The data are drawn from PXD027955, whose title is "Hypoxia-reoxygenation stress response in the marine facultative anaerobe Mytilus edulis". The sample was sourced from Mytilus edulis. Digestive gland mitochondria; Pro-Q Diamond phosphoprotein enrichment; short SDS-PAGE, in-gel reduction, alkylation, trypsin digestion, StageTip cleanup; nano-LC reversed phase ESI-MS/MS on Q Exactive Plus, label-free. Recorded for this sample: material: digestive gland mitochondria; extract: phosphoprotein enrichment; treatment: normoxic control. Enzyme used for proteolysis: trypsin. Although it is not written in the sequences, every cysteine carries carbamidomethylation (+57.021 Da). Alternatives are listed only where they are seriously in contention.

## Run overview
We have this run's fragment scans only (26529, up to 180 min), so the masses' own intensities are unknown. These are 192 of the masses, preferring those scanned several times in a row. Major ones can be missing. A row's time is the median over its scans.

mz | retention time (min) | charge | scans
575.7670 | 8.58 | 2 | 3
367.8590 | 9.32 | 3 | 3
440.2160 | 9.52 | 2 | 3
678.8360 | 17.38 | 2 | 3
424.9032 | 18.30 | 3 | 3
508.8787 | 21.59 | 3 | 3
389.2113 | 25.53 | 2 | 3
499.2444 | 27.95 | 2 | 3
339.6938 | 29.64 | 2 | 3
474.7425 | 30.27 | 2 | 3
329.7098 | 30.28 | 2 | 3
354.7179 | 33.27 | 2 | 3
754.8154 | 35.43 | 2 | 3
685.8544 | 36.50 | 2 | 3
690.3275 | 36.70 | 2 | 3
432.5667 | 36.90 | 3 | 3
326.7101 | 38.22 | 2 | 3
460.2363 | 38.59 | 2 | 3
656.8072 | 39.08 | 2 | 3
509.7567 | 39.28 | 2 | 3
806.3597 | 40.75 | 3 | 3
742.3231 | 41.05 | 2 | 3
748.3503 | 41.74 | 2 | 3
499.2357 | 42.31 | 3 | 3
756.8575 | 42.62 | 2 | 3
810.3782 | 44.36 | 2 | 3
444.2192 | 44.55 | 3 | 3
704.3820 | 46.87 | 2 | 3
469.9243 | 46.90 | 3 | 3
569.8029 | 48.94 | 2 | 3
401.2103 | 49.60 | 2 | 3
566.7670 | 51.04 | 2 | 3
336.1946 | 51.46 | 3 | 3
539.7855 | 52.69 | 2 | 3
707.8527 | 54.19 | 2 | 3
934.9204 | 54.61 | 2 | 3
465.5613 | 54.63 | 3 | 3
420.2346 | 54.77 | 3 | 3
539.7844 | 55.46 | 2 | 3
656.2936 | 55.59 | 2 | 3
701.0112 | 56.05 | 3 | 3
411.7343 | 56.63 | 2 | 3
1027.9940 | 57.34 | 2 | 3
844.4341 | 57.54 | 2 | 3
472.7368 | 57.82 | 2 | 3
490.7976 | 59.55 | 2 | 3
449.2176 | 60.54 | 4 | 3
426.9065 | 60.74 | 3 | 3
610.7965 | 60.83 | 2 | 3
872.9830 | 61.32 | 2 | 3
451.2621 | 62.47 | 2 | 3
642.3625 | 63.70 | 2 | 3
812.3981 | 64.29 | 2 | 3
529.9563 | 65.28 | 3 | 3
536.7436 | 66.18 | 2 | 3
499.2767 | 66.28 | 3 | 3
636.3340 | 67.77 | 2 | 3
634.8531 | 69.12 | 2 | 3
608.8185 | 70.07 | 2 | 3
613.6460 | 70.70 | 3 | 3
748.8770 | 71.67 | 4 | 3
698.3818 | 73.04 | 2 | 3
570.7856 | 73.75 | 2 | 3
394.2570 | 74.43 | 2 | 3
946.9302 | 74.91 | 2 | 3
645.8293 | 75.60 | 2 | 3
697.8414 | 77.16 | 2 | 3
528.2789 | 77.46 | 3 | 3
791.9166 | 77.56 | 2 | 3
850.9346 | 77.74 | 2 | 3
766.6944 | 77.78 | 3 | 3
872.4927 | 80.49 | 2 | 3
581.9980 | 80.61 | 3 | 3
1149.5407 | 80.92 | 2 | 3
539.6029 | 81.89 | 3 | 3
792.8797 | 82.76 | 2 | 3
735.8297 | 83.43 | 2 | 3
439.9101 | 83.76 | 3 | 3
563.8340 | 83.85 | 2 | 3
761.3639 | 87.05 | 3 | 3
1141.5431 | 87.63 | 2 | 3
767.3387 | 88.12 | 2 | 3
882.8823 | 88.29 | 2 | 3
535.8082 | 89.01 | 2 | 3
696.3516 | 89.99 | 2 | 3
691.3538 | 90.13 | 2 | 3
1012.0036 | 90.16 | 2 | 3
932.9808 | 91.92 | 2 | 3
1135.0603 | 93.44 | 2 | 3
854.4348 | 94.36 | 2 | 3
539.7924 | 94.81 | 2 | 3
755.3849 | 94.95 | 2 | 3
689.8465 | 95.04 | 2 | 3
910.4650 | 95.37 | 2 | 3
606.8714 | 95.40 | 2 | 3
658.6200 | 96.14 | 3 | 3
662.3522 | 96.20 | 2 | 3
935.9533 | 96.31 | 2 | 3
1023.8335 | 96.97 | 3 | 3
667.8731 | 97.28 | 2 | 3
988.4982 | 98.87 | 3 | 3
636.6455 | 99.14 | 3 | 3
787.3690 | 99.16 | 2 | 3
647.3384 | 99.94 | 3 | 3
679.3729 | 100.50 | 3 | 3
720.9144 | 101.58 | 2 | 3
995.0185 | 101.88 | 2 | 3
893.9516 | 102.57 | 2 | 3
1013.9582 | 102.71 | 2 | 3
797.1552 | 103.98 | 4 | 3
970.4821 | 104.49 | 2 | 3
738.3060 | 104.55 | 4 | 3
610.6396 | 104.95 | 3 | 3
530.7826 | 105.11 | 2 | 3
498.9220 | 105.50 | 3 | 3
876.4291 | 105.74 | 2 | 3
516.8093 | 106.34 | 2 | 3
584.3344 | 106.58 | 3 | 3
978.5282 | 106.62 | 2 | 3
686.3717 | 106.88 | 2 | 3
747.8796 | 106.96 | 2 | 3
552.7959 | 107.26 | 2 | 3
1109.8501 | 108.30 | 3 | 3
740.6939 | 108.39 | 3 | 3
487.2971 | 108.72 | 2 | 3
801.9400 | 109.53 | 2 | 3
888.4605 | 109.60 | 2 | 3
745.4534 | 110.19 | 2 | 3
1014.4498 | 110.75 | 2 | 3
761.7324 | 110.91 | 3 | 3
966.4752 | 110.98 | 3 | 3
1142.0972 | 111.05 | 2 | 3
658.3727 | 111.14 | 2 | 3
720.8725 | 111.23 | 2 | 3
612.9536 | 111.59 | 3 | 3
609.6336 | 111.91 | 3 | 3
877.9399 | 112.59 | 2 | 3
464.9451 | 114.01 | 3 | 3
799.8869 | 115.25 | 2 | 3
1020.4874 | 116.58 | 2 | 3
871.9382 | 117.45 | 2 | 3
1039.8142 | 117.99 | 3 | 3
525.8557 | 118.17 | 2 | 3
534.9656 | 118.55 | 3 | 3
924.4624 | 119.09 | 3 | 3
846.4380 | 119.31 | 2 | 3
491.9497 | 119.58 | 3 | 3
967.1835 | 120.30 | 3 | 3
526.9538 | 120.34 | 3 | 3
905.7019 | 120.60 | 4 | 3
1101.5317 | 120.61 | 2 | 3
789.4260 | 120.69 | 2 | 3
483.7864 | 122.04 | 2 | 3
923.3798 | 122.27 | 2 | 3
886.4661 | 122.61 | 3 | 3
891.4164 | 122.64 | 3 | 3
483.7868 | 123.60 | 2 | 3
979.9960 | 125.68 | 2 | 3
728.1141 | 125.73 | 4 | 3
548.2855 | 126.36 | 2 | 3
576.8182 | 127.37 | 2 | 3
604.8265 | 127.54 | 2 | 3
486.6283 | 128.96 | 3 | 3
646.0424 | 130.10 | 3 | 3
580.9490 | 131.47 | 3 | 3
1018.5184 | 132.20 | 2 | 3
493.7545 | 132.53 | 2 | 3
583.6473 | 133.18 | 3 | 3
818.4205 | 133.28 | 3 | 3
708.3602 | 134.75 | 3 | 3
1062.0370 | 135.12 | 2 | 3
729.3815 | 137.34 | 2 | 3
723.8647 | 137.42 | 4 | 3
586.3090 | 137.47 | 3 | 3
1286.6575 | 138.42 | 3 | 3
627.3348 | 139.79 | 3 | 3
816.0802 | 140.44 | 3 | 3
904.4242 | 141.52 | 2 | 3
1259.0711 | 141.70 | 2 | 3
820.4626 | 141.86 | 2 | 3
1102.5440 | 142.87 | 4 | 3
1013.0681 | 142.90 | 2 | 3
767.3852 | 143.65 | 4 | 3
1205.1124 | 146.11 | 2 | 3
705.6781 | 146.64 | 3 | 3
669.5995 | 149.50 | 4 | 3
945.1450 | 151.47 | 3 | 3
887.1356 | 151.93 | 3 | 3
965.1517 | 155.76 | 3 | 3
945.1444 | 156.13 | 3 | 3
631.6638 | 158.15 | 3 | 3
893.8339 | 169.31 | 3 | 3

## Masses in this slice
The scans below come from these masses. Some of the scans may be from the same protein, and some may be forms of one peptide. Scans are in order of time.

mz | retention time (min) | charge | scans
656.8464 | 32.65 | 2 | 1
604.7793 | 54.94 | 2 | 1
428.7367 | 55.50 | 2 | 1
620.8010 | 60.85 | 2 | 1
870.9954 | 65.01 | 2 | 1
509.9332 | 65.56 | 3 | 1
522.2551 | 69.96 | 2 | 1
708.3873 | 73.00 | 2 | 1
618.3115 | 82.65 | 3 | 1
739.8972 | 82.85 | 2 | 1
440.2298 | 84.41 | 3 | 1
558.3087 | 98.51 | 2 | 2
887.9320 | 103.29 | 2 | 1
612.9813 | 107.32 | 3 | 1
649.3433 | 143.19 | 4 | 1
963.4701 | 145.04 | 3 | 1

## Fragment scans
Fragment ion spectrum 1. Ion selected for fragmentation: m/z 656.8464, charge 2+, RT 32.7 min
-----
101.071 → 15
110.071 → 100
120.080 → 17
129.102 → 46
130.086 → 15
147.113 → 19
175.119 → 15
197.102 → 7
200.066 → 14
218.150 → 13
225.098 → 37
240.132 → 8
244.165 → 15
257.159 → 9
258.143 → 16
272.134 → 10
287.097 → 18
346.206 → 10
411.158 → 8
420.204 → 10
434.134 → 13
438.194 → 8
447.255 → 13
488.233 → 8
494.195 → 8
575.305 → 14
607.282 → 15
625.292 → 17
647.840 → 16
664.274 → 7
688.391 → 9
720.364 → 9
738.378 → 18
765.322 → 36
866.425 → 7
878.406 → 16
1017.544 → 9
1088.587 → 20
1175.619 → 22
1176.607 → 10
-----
Annotation:
101.071  imm Q
110.071  imm H
129.102  y1-18
130.086  y1-17
147.113  y1
197.102  a2
225.098  b2
257.159  y2-18
258.143  y2-17
346.206  y3
411.158  b4
447.255  y4
494.195  b5-18
575.305  y5
607.282  b6-18
625.292  b6
647.840  prec-18(2+)
688.391  y6
720.364  b7-18
738.378  b7
866.425  b8
1017.544  y9
1088.587  y10
1175.619  y11
Proposed sequence: HSADTIIQTAQK (very high)

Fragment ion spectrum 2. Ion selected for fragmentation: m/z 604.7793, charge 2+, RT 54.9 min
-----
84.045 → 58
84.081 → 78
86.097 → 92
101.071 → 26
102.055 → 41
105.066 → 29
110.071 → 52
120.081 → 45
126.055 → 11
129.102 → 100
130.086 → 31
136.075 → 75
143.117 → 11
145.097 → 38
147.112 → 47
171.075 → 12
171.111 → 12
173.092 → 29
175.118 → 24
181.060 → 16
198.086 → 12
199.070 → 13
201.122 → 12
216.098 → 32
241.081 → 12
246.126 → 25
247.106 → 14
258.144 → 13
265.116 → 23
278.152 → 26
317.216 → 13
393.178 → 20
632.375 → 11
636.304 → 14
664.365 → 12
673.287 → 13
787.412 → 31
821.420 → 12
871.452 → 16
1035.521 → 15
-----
Annotation:
84.045  imm E-18
84.081  imm K-17
86.097  imm L/I
101.071  a1
102.055  imm E
129.102  y1-18
130.086  y1-17
147.112  y1
198.086  b2-18
199.070  b2-17
216.098  b2
278.152  y2
393.178  y3
Proposed sequence: QSEGDSVIDMK (high)

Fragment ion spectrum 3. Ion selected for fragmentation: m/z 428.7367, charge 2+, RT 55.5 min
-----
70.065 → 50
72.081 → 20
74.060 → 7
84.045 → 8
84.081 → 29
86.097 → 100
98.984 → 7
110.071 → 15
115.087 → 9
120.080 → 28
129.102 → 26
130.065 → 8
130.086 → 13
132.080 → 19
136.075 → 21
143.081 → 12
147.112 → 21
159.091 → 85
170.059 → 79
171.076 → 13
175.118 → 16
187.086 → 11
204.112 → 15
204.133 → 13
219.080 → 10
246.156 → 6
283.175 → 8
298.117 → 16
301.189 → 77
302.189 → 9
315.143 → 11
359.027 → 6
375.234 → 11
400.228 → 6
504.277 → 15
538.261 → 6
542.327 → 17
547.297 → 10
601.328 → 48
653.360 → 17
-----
Annotation:
70.065  imm P
84.045  imm Q-17
84.081  imm K-17
86.097  imm L/I
129.102  y1-18
130.086  y1-17
147.112  y1
159.091  imm W
204.133  y2
283.175  y3-18
298.117  b2-17
301.189  y3
315.143  b2
400.228  a3
542.327  y6
653.360  y7-17
Proposed sequence: WQIGAPGK (very high)

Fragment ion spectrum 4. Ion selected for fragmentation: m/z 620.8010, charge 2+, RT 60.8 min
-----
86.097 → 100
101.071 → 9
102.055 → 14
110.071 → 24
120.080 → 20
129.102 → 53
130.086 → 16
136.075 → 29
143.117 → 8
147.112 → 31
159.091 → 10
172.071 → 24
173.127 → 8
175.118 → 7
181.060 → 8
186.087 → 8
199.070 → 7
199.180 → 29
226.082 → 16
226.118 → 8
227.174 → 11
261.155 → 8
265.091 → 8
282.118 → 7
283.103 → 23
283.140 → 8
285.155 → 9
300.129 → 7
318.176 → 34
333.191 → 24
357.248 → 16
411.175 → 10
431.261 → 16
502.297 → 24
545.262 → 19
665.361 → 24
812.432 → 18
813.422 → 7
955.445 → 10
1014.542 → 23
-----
Annotation:
86.097  imm L/I
110.071  imm H
129.102  y1-18
130.086  y1-17
147.112  y1
159.091  imm W
172.071  b2
285.155  b3
333.191  y2
955.445  y7
Proposed sequence: NGICLHPDWK at M+1 (very high)

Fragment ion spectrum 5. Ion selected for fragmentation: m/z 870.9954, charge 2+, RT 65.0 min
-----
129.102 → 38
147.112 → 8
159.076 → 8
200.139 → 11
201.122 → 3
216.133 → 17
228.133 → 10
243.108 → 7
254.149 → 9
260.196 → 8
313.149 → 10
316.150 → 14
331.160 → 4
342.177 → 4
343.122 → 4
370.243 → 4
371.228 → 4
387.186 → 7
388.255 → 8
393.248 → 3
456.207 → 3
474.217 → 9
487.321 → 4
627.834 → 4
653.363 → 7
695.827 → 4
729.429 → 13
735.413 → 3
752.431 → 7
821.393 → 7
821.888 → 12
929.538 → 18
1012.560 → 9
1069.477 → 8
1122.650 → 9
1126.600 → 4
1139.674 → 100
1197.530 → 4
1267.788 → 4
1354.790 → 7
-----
Annotation:
129.102  y1-18
147.112  y1
159.076  b2
200.139  internal QV-28
201.122  internal SL
216.133  internal SK
228.133  internal QV
243.108  internal NQ
254.149  b3-18
260.196  y2
313.149  internal DSK-18
316.150  internal SLD
331.160  internal DSK
342.177  internal VNQ
370.243  y3-18
371.228  y3-17
387.186  b4
388.255  y3
456.207  b5-18
474.217  b5
487.321  y4
627.834  b12(2+)
653.363  internal PITVNQ
729.429  y6
735.413  y13(2+)
929.538  y8
1012.560  b10
1122.650  y10-17
1126.600  b11
1139.674  y10
1267.788  y11
1354.790  y12
Proposed sequence: ASLDSKPITVNQVQLK (very high)

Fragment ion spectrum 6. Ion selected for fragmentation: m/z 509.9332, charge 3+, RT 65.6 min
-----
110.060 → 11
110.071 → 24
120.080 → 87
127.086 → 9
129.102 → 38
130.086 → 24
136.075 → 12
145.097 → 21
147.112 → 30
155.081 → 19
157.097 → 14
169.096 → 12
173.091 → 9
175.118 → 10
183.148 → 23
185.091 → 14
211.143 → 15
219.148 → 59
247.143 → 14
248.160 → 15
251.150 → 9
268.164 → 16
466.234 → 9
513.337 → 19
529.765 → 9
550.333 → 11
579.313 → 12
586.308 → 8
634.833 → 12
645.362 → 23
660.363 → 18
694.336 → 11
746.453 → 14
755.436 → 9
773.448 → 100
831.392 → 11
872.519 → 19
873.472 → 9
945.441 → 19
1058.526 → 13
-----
Annotation:
110.071  imm H
129.102  y1-18
130.086  y1-17
145.097  a2
147.112  y1
155.081  b2-18
173.091  b2
248.160  y2
466.234  y4
529.765  y9(2+)
579.313  y5
586.308  y10(2+)
634.833  y11(2+)
694.336  y6
831.392  y7
945.441  y8
1058.526  y9
Proposed sequence: ATSPLLNHDLSMTK (very high)

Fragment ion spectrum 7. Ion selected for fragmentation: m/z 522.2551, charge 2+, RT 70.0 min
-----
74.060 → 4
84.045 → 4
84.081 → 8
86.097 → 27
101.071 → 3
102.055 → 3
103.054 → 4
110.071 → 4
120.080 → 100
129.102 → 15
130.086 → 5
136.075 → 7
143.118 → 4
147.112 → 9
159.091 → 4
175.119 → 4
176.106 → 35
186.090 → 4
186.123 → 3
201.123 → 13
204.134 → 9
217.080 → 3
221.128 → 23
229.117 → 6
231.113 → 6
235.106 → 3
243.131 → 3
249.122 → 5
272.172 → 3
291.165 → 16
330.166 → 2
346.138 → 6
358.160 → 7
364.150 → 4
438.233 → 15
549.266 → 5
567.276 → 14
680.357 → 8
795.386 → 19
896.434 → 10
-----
Annotation:
74.060  imm T
84.045  imm E-18
84.081  imm K-17
86.097  imm L/I
102.055  imm E
120.080  imm F
129.102  y1-18
130.086  y1-17
147.112  y1
186.123  y2-18
201.123  internal DI-28
204.134  y2
217.080  internal TD
221.128  a2
229.117  internal DI
231.113  b2-18
235.106  internal FS
243.131  internal IE
249.122  b2
291.165  y3
330.166  internal TDI
346.138  b3-18
358.160  internal DIE
364.150  b3
438.233  y4
549.266  y5-18
567.276  y5
680.357  y6
795.386  y7
896.434  y8
Proposed sequence: FTDIEFSGK (very high)

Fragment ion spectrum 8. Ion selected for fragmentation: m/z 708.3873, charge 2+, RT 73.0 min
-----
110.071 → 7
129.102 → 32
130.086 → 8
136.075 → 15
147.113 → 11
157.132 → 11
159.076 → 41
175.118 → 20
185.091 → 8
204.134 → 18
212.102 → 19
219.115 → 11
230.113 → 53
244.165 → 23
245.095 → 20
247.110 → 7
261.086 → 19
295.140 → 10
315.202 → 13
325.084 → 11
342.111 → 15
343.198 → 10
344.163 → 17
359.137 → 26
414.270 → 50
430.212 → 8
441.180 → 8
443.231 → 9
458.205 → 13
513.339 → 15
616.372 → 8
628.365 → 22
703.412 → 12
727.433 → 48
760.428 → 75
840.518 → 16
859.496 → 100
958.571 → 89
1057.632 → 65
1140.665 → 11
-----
Annotation:
175.118  y1
212.102  b2
219.115  internal M[+15.9949]V-28
245.095  internal PM[+15.9949]
247.110  internal M[+15.9949]V
295.140  b3-64
342.111  b3-17
343.198  y6-18(2+)
344.163  internal PM[+15.9949]V
359.137  b3
430.212  a4
441.180  b4-17
443.231  internal PM[+15.9949]VV
458.205  b4
616.372  y5
703.412  y6
760.428  y7
859.496  y8
958.571  y9
1057.632  y10
1140.665  y11-64
Proposed sequence: NPM[+15.9949]VVVGSSILQR (very high)

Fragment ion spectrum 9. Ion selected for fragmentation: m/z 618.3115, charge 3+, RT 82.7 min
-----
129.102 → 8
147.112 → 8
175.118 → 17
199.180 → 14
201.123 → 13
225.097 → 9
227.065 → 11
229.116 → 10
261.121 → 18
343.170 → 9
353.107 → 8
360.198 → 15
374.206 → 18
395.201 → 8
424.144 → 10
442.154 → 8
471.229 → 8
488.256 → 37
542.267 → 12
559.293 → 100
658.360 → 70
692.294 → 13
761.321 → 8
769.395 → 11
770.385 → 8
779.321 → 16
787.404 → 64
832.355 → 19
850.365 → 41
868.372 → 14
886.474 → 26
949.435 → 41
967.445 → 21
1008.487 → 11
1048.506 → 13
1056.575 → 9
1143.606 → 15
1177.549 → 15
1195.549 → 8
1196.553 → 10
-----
Annotation:
175.118  y1
201.123  internal VE-28
225.097  internal HS
227.065  b2-18
229.116  internal VE
343.170  y3-17
360.198  y3
395.201  internal HSAV
442.154  b5-18
471.229  y4-17
488.256  y4
542.267  y5-17
559.293  y5
658.360  y6
692.294  b7-18
769.395  y7-18
787.404  y7
850.365  b9-18
868.372  b9
886.474  y8
949.435  b10-18
967.445  b10
1048.506  b11-18
1056.575  y10
1143.606  y11
1177.549  b12-18
1195.549  b12
1196.553  b12 M+1
Proposed sequence: EDGSAIHSAVVEVAQNAR (very high)

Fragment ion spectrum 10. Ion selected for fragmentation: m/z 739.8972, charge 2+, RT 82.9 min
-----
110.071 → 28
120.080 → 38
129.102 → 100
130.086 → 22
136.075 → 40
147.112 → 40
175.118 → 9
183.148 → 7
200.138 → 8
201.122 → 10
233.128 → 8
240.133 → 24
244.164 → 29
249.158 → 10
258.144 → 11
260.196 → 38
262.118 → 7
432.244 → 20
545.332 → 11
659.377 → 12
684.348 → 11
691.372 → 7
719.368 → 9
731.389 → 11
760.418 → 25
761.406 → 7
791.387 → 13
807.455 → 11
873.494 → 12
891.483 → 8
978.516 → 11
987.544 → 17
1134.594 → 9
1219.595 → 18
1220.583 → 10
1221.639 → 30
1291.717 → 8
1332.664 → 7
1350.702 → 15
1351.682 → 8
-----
Annotation:
120.080  imm F
129.102  y1-18
130.086  y1-17
147.112  y1
240.133  b2-18
258.144  b2
260.196  y2
262.118  internal FN
432.244  y4
545.332  y5
659.377  y6
691.372  a6
719.368  b6
731.389  prec-17(2+)
760.418  y7
873.494  y8
987.544  y9
1134.594  y10
1219.595  b11
1221.639  y11
1332.664  b12
1350.702  y12
Proposed sequence: KESFNLTNLGDLK (very high)

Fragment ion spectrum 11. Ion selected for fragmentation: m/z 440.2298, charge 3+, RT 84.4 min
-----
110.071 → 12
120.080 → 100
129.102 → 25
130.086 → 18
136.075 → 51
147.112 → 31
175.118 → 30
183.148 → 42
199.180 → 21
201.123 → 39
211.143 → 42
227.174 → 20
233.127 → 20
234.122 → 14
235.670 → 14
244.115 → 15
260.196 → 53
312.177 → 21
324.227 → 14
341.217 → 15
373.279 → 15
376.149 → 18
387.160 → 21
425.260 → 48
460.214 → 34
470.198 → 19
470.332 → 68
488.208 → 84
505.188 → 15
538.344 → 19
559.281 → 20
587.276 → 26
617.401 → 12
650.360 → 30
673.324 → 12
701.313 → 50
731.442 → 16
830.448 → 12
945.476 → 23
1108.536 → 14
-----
Annotation:
110.071  imm H
136.075  imm Y
175.118  y1
183.148  a2
211.143  b2
312.177  y2
376.149  internal PYD
425.260  y3
505.188  internal PYDE
538.344  y4
830.448  y6
945.476  y7
1108.536  y8
Proposed sequence: LPYDEYILHR (very high)
Another precursor seems to contribute: DRDTVNFPILK, charge 3, m/z 439.91; its peaks: y1 147.112, y2 260.196, y3 373.279, b3 387.160, y4 470.332, b4 488.208, b5 587.276, y5 617.401, y6 731.442

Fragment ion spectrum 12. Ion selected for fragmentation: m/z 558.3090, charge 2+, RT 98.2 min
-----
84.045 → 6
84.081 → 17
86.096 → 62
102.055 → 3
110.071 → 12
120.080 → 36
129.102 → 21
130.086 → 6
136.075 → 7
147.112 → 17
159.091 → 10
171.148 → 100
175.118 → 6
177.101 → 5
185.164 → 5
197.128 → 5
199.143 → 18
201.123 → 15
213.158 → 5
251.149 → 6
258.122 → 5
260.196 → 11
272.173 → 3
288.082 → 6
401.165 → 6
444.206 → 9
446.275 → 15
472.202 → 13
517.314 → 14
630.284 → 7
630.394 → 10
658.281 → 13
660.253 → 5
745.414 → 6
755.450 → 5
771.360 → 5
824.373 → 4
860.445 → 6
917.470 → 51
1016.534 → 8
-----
Annotation:
84.081  imm K-17
86.096  imm L/I
129.102  y1-18
130.086  y1-17
147.112  y1
159.091  imm W
171.148  a2
199.143  b2
258.122  internal AW
260.196  y2
288.082  internal GDD
401.165  internal GDDI
446.275  y3
517.314  y4
630.394  y5
860.445  y7
917.470  y8
1016.534  y9
Proposed sequence: VVGDDIAWLK (very high)

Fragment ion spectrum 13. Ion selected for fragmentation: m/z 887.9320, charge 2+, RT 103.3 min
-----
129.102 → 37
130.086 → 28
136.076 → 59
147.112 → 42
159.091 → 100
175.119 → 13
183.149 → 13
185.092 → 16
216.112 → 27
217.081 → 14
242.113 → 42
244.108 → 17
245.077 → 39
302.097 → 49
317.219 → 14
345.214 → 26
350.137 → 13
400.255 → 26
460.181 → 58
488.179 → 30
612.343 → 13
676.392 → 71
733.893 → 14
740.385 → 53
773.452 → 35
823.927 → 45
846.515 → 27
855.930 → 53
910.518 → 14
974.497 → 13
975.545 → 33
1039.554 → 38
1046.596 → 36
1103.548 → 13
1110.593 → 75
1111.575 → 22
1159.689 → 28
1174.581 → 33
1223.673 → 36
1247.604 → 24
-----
Annotation:
129.102  y1-18
130.086  y1-17
147.112  y1
159.091  imm W
217.081  a2
245.077  b2
302.097  b3
317.219  y3
400.255  y4-64
460.181  a4
488.179  b4
773.452  y7-64
855.930  prec-64(2+)
910.518  y8-64
1039.554  y9-64
1103.548  y9
1110.593  y10-64
1174.581  y10
1223.673  y11-64
1247.604  b11-64
Proposed sequence: DEGWLAEHM[+15.9949]LIM[+15.9949]GLK (very high)

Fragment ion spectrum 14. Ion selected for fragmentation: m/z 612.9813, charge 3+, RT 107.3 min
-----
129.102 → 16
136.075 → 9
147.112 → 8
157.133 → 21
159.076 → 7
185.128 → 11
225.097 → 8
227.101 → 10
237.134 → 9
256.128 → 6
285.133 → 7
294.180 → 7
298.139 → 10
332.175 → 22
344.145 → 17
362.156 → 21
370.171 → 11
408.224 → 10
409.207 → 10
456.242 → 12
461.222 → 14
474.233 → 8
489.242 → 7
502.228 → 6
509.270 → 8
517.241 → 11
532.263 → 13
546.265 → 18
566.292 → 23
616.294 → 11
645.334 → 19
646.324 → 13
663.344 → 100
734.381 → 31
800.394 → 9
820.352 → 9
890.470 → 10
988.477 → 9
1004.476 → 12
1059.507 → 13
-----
Annotation:
129.102  y1-18
147.112  y1
157.133  a2
159.076  internal GT
185.128  b2
227.101  internal PE
256.128  internal PGT
294.180  y2
298.139  internal PEA
332.175  y6(2+)
370.171  internal PGTN
408.224  y3
502.228  internal PEAGF
509.270  y4
517.241  internal PGTNF
566.292  y5
645.334  y6-18
646.324  y6-17
663.344  y6
734.381  y7
800.394  b8
890.470  y9
1004.476  b10
Proposed sequence: AINPEAGFFGVAPGTNFK (very high)

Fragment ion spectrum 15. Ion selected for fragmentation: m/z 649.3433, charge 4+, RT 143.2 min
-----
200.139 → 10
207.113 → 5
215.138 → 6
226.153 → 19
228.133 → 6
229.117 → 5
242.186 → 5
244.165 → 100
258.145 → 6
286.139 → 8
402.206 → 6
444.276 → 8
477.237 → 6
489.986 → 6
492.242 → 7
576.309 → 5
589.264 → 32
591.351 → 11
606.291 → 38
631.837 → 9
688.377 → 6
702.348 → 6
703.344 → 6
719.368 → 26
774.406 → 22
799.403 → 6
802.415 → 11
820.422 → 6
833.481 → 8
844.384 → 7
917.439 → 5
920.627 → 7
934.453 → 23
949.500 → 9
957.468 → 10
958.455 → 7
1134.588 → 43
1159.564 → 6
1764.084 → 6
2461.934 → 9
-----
Annotation:
200.139  internal NL-28
215.138  internal LT
226.153  y2-18
228.133  internal NL
229.117  internal DL
242.186  internal LK
244.165  y2
258.145  b2
286.139  internal LGD
402.206  b7-17(2+)
444.276  y4
492.242  b4
589.264  b5-17
591.351  y5
606.291  b5
631.837  y10(2+)
688.377  y11(2+)
702.348  b6-17
719.368  b6
774.406  y13(2+)
802.415  b7-18
820.422  b7
833.481  y7
917.439  b8-17
934.453  b8
1134.588  y9
Proposed sequence: KESFNLTNLGDLKWDELFSIPK (very high)

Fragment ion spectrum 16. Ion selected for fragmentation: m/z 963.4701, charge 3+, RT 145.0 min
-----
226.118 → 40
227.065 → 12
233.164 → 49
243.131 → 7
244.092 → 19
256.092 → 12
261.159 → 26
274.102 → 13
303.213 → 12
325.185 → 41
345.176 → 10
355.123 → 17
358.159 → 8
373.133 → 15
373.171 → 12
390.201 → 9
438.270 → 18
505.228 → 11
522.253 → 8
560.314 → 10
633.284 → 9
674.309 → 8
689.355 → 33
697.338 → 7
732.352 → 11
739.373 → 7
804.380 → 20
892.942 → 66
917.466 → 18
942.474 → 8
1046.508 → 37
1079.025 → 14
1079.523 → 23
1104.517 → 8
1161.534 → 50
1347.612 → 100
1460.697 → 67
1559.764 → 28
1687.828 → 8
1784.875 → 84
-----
Annotation:
226.118  internal PQ
233.164  a2
243.131  internal LE
244.092  internal DQ
256.092  internal GTD-18
261.159  b2
274.102  internal GTD
303.213  y2
325.185  internal VPQ
355.123  internal EDQ-18
358.159  internal LED
373.133  internal EDQ
373.171  internal VGTD
390.201  b3
438.270  internal PQVI
505.228  b4
560.314  y4
633.284  b5
674.309  y10(2+)
689.355  y5
732.352  b6
739.373  internal PQVIWD
804.380  y6
892.942  y14(2+)
917.466  y7
942.474  y15(2+)
1046.508  y8
1079.025  y18(2+)
1079.523  y18(2+) M+1
1104.517  b10
1161.534  y9
1347.612  y10
1460.697  y11
1559.764  y12
1687.828  y13
1784.875  y14
Proposed sequence: FLEDQVGTDVPQVIWDELDEQEKR (very high)

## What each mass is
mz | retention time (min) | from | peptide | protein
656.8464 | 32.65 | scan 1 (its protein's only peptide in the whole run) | HSADTIIQTAQK | NCKAP1 (A0A8S3UT88) (rests on one peptide)
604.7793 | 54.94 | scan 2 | QSEGDSVIDMK | CYP3A (A0A8S3V4T9)
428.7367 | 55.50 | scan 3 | WQIGAPGK | phosphoenolpyruvate carboxykinase (GTP) (A0A8S3UYT5)
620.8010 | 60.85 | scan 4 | NGICLHPDWK at M+1 | CUB domain-containing protein (A0A8S3R355)
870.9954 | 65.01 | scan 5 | ASLDSKPITVNQVQLK | NADH-ubiquinone oxidoreductase 75 kDa subunit, mitochondrial (A0A8S3Q200)
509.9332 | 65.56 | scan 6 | ATSPLLNHDLSMTK | CUB domain-containing protein (A0A8S3R355)
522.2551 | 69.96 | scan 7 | FTDIEFSGK | NADH-ubiquinone oxidoreductase 75 kDa subunit, mitochondrial (A0A8S3Q200)
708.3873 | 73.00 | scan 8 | NPM[+15.9949]VVVGSSILQR | NADH-ubiquinone oxidoreductase 75 kDa subunit, mitochondrial (A0A8S3Q200)
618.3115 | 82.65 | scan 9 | EDGSAIHSAVVEVAQNAR | NADH-ubiquinone oxidoreductase 75 kDa subunit, mitochondrial (A0A8S3Q200)
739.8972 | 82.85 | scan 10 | KESFNLTNLGDLK | phosphoenolpyruvate carboxykinase (GTP) (A0A8S3UYT5)
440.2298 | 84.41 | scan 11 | LPYDEYILHR | CUB domain-containing protein (A0A8S3R355)
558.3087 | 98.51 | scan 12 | VVGDDIAWLK | phosphoenolpyruvate carboxykinase (GTP) (A0A8S3UYT5)
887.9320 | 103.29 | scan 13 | DEGWLAEHM[+15.9949]LIM[+15.9949]GLK | phosphoenolpyruvate carboxykinase (GTP) (A0A8S3UYT5)
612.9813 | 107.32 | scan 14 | AINPEAGFFGVAPGTNFK | phosphoenolpyruvate carboxykinase (GTP) (A0A8S3UYT5)
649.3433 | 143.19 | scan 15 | KESFNLTNLGDLKWDELFSIPK | phosphoenolpyruvate carboxykinase (GTP) (A0A8S3UYT5)
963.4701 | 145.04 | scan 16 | FLEDQVGTDVPQVIWDELDEQEKR | phosphoenolpyruvate carboxykinase (GTP) (A0A8S3UYT5)

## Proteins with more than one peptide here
- Scans 3, 10, 12, 13, 14, 15 and 16: 7 peptides of phosphoenolpyruvate carboxykinase (GTP) (MEDL_62370, A0A8S3UYT5). These scans cover residues 279-293, 330-339, 348-365, 414-421, 584-605 and 618-641 of its 646 residues.
- Scans 4, 6 and 11: 3 peptides of CUB domain-containing protein (MEDL_17712, A0A8S3R355). These scans cover residues 607-616, 900-913 and 962-971 of its 1043 residues.
- Scans 5, 7, 8 and 9: 4 peptides of NADH-ubiquinone oxidoreductase 75 kDa subunit, mitochondrial (MEDL_3573, A0A8S3Q200). These scans cover residues 174-182, 496-526 and 702-717 of its 747 residues.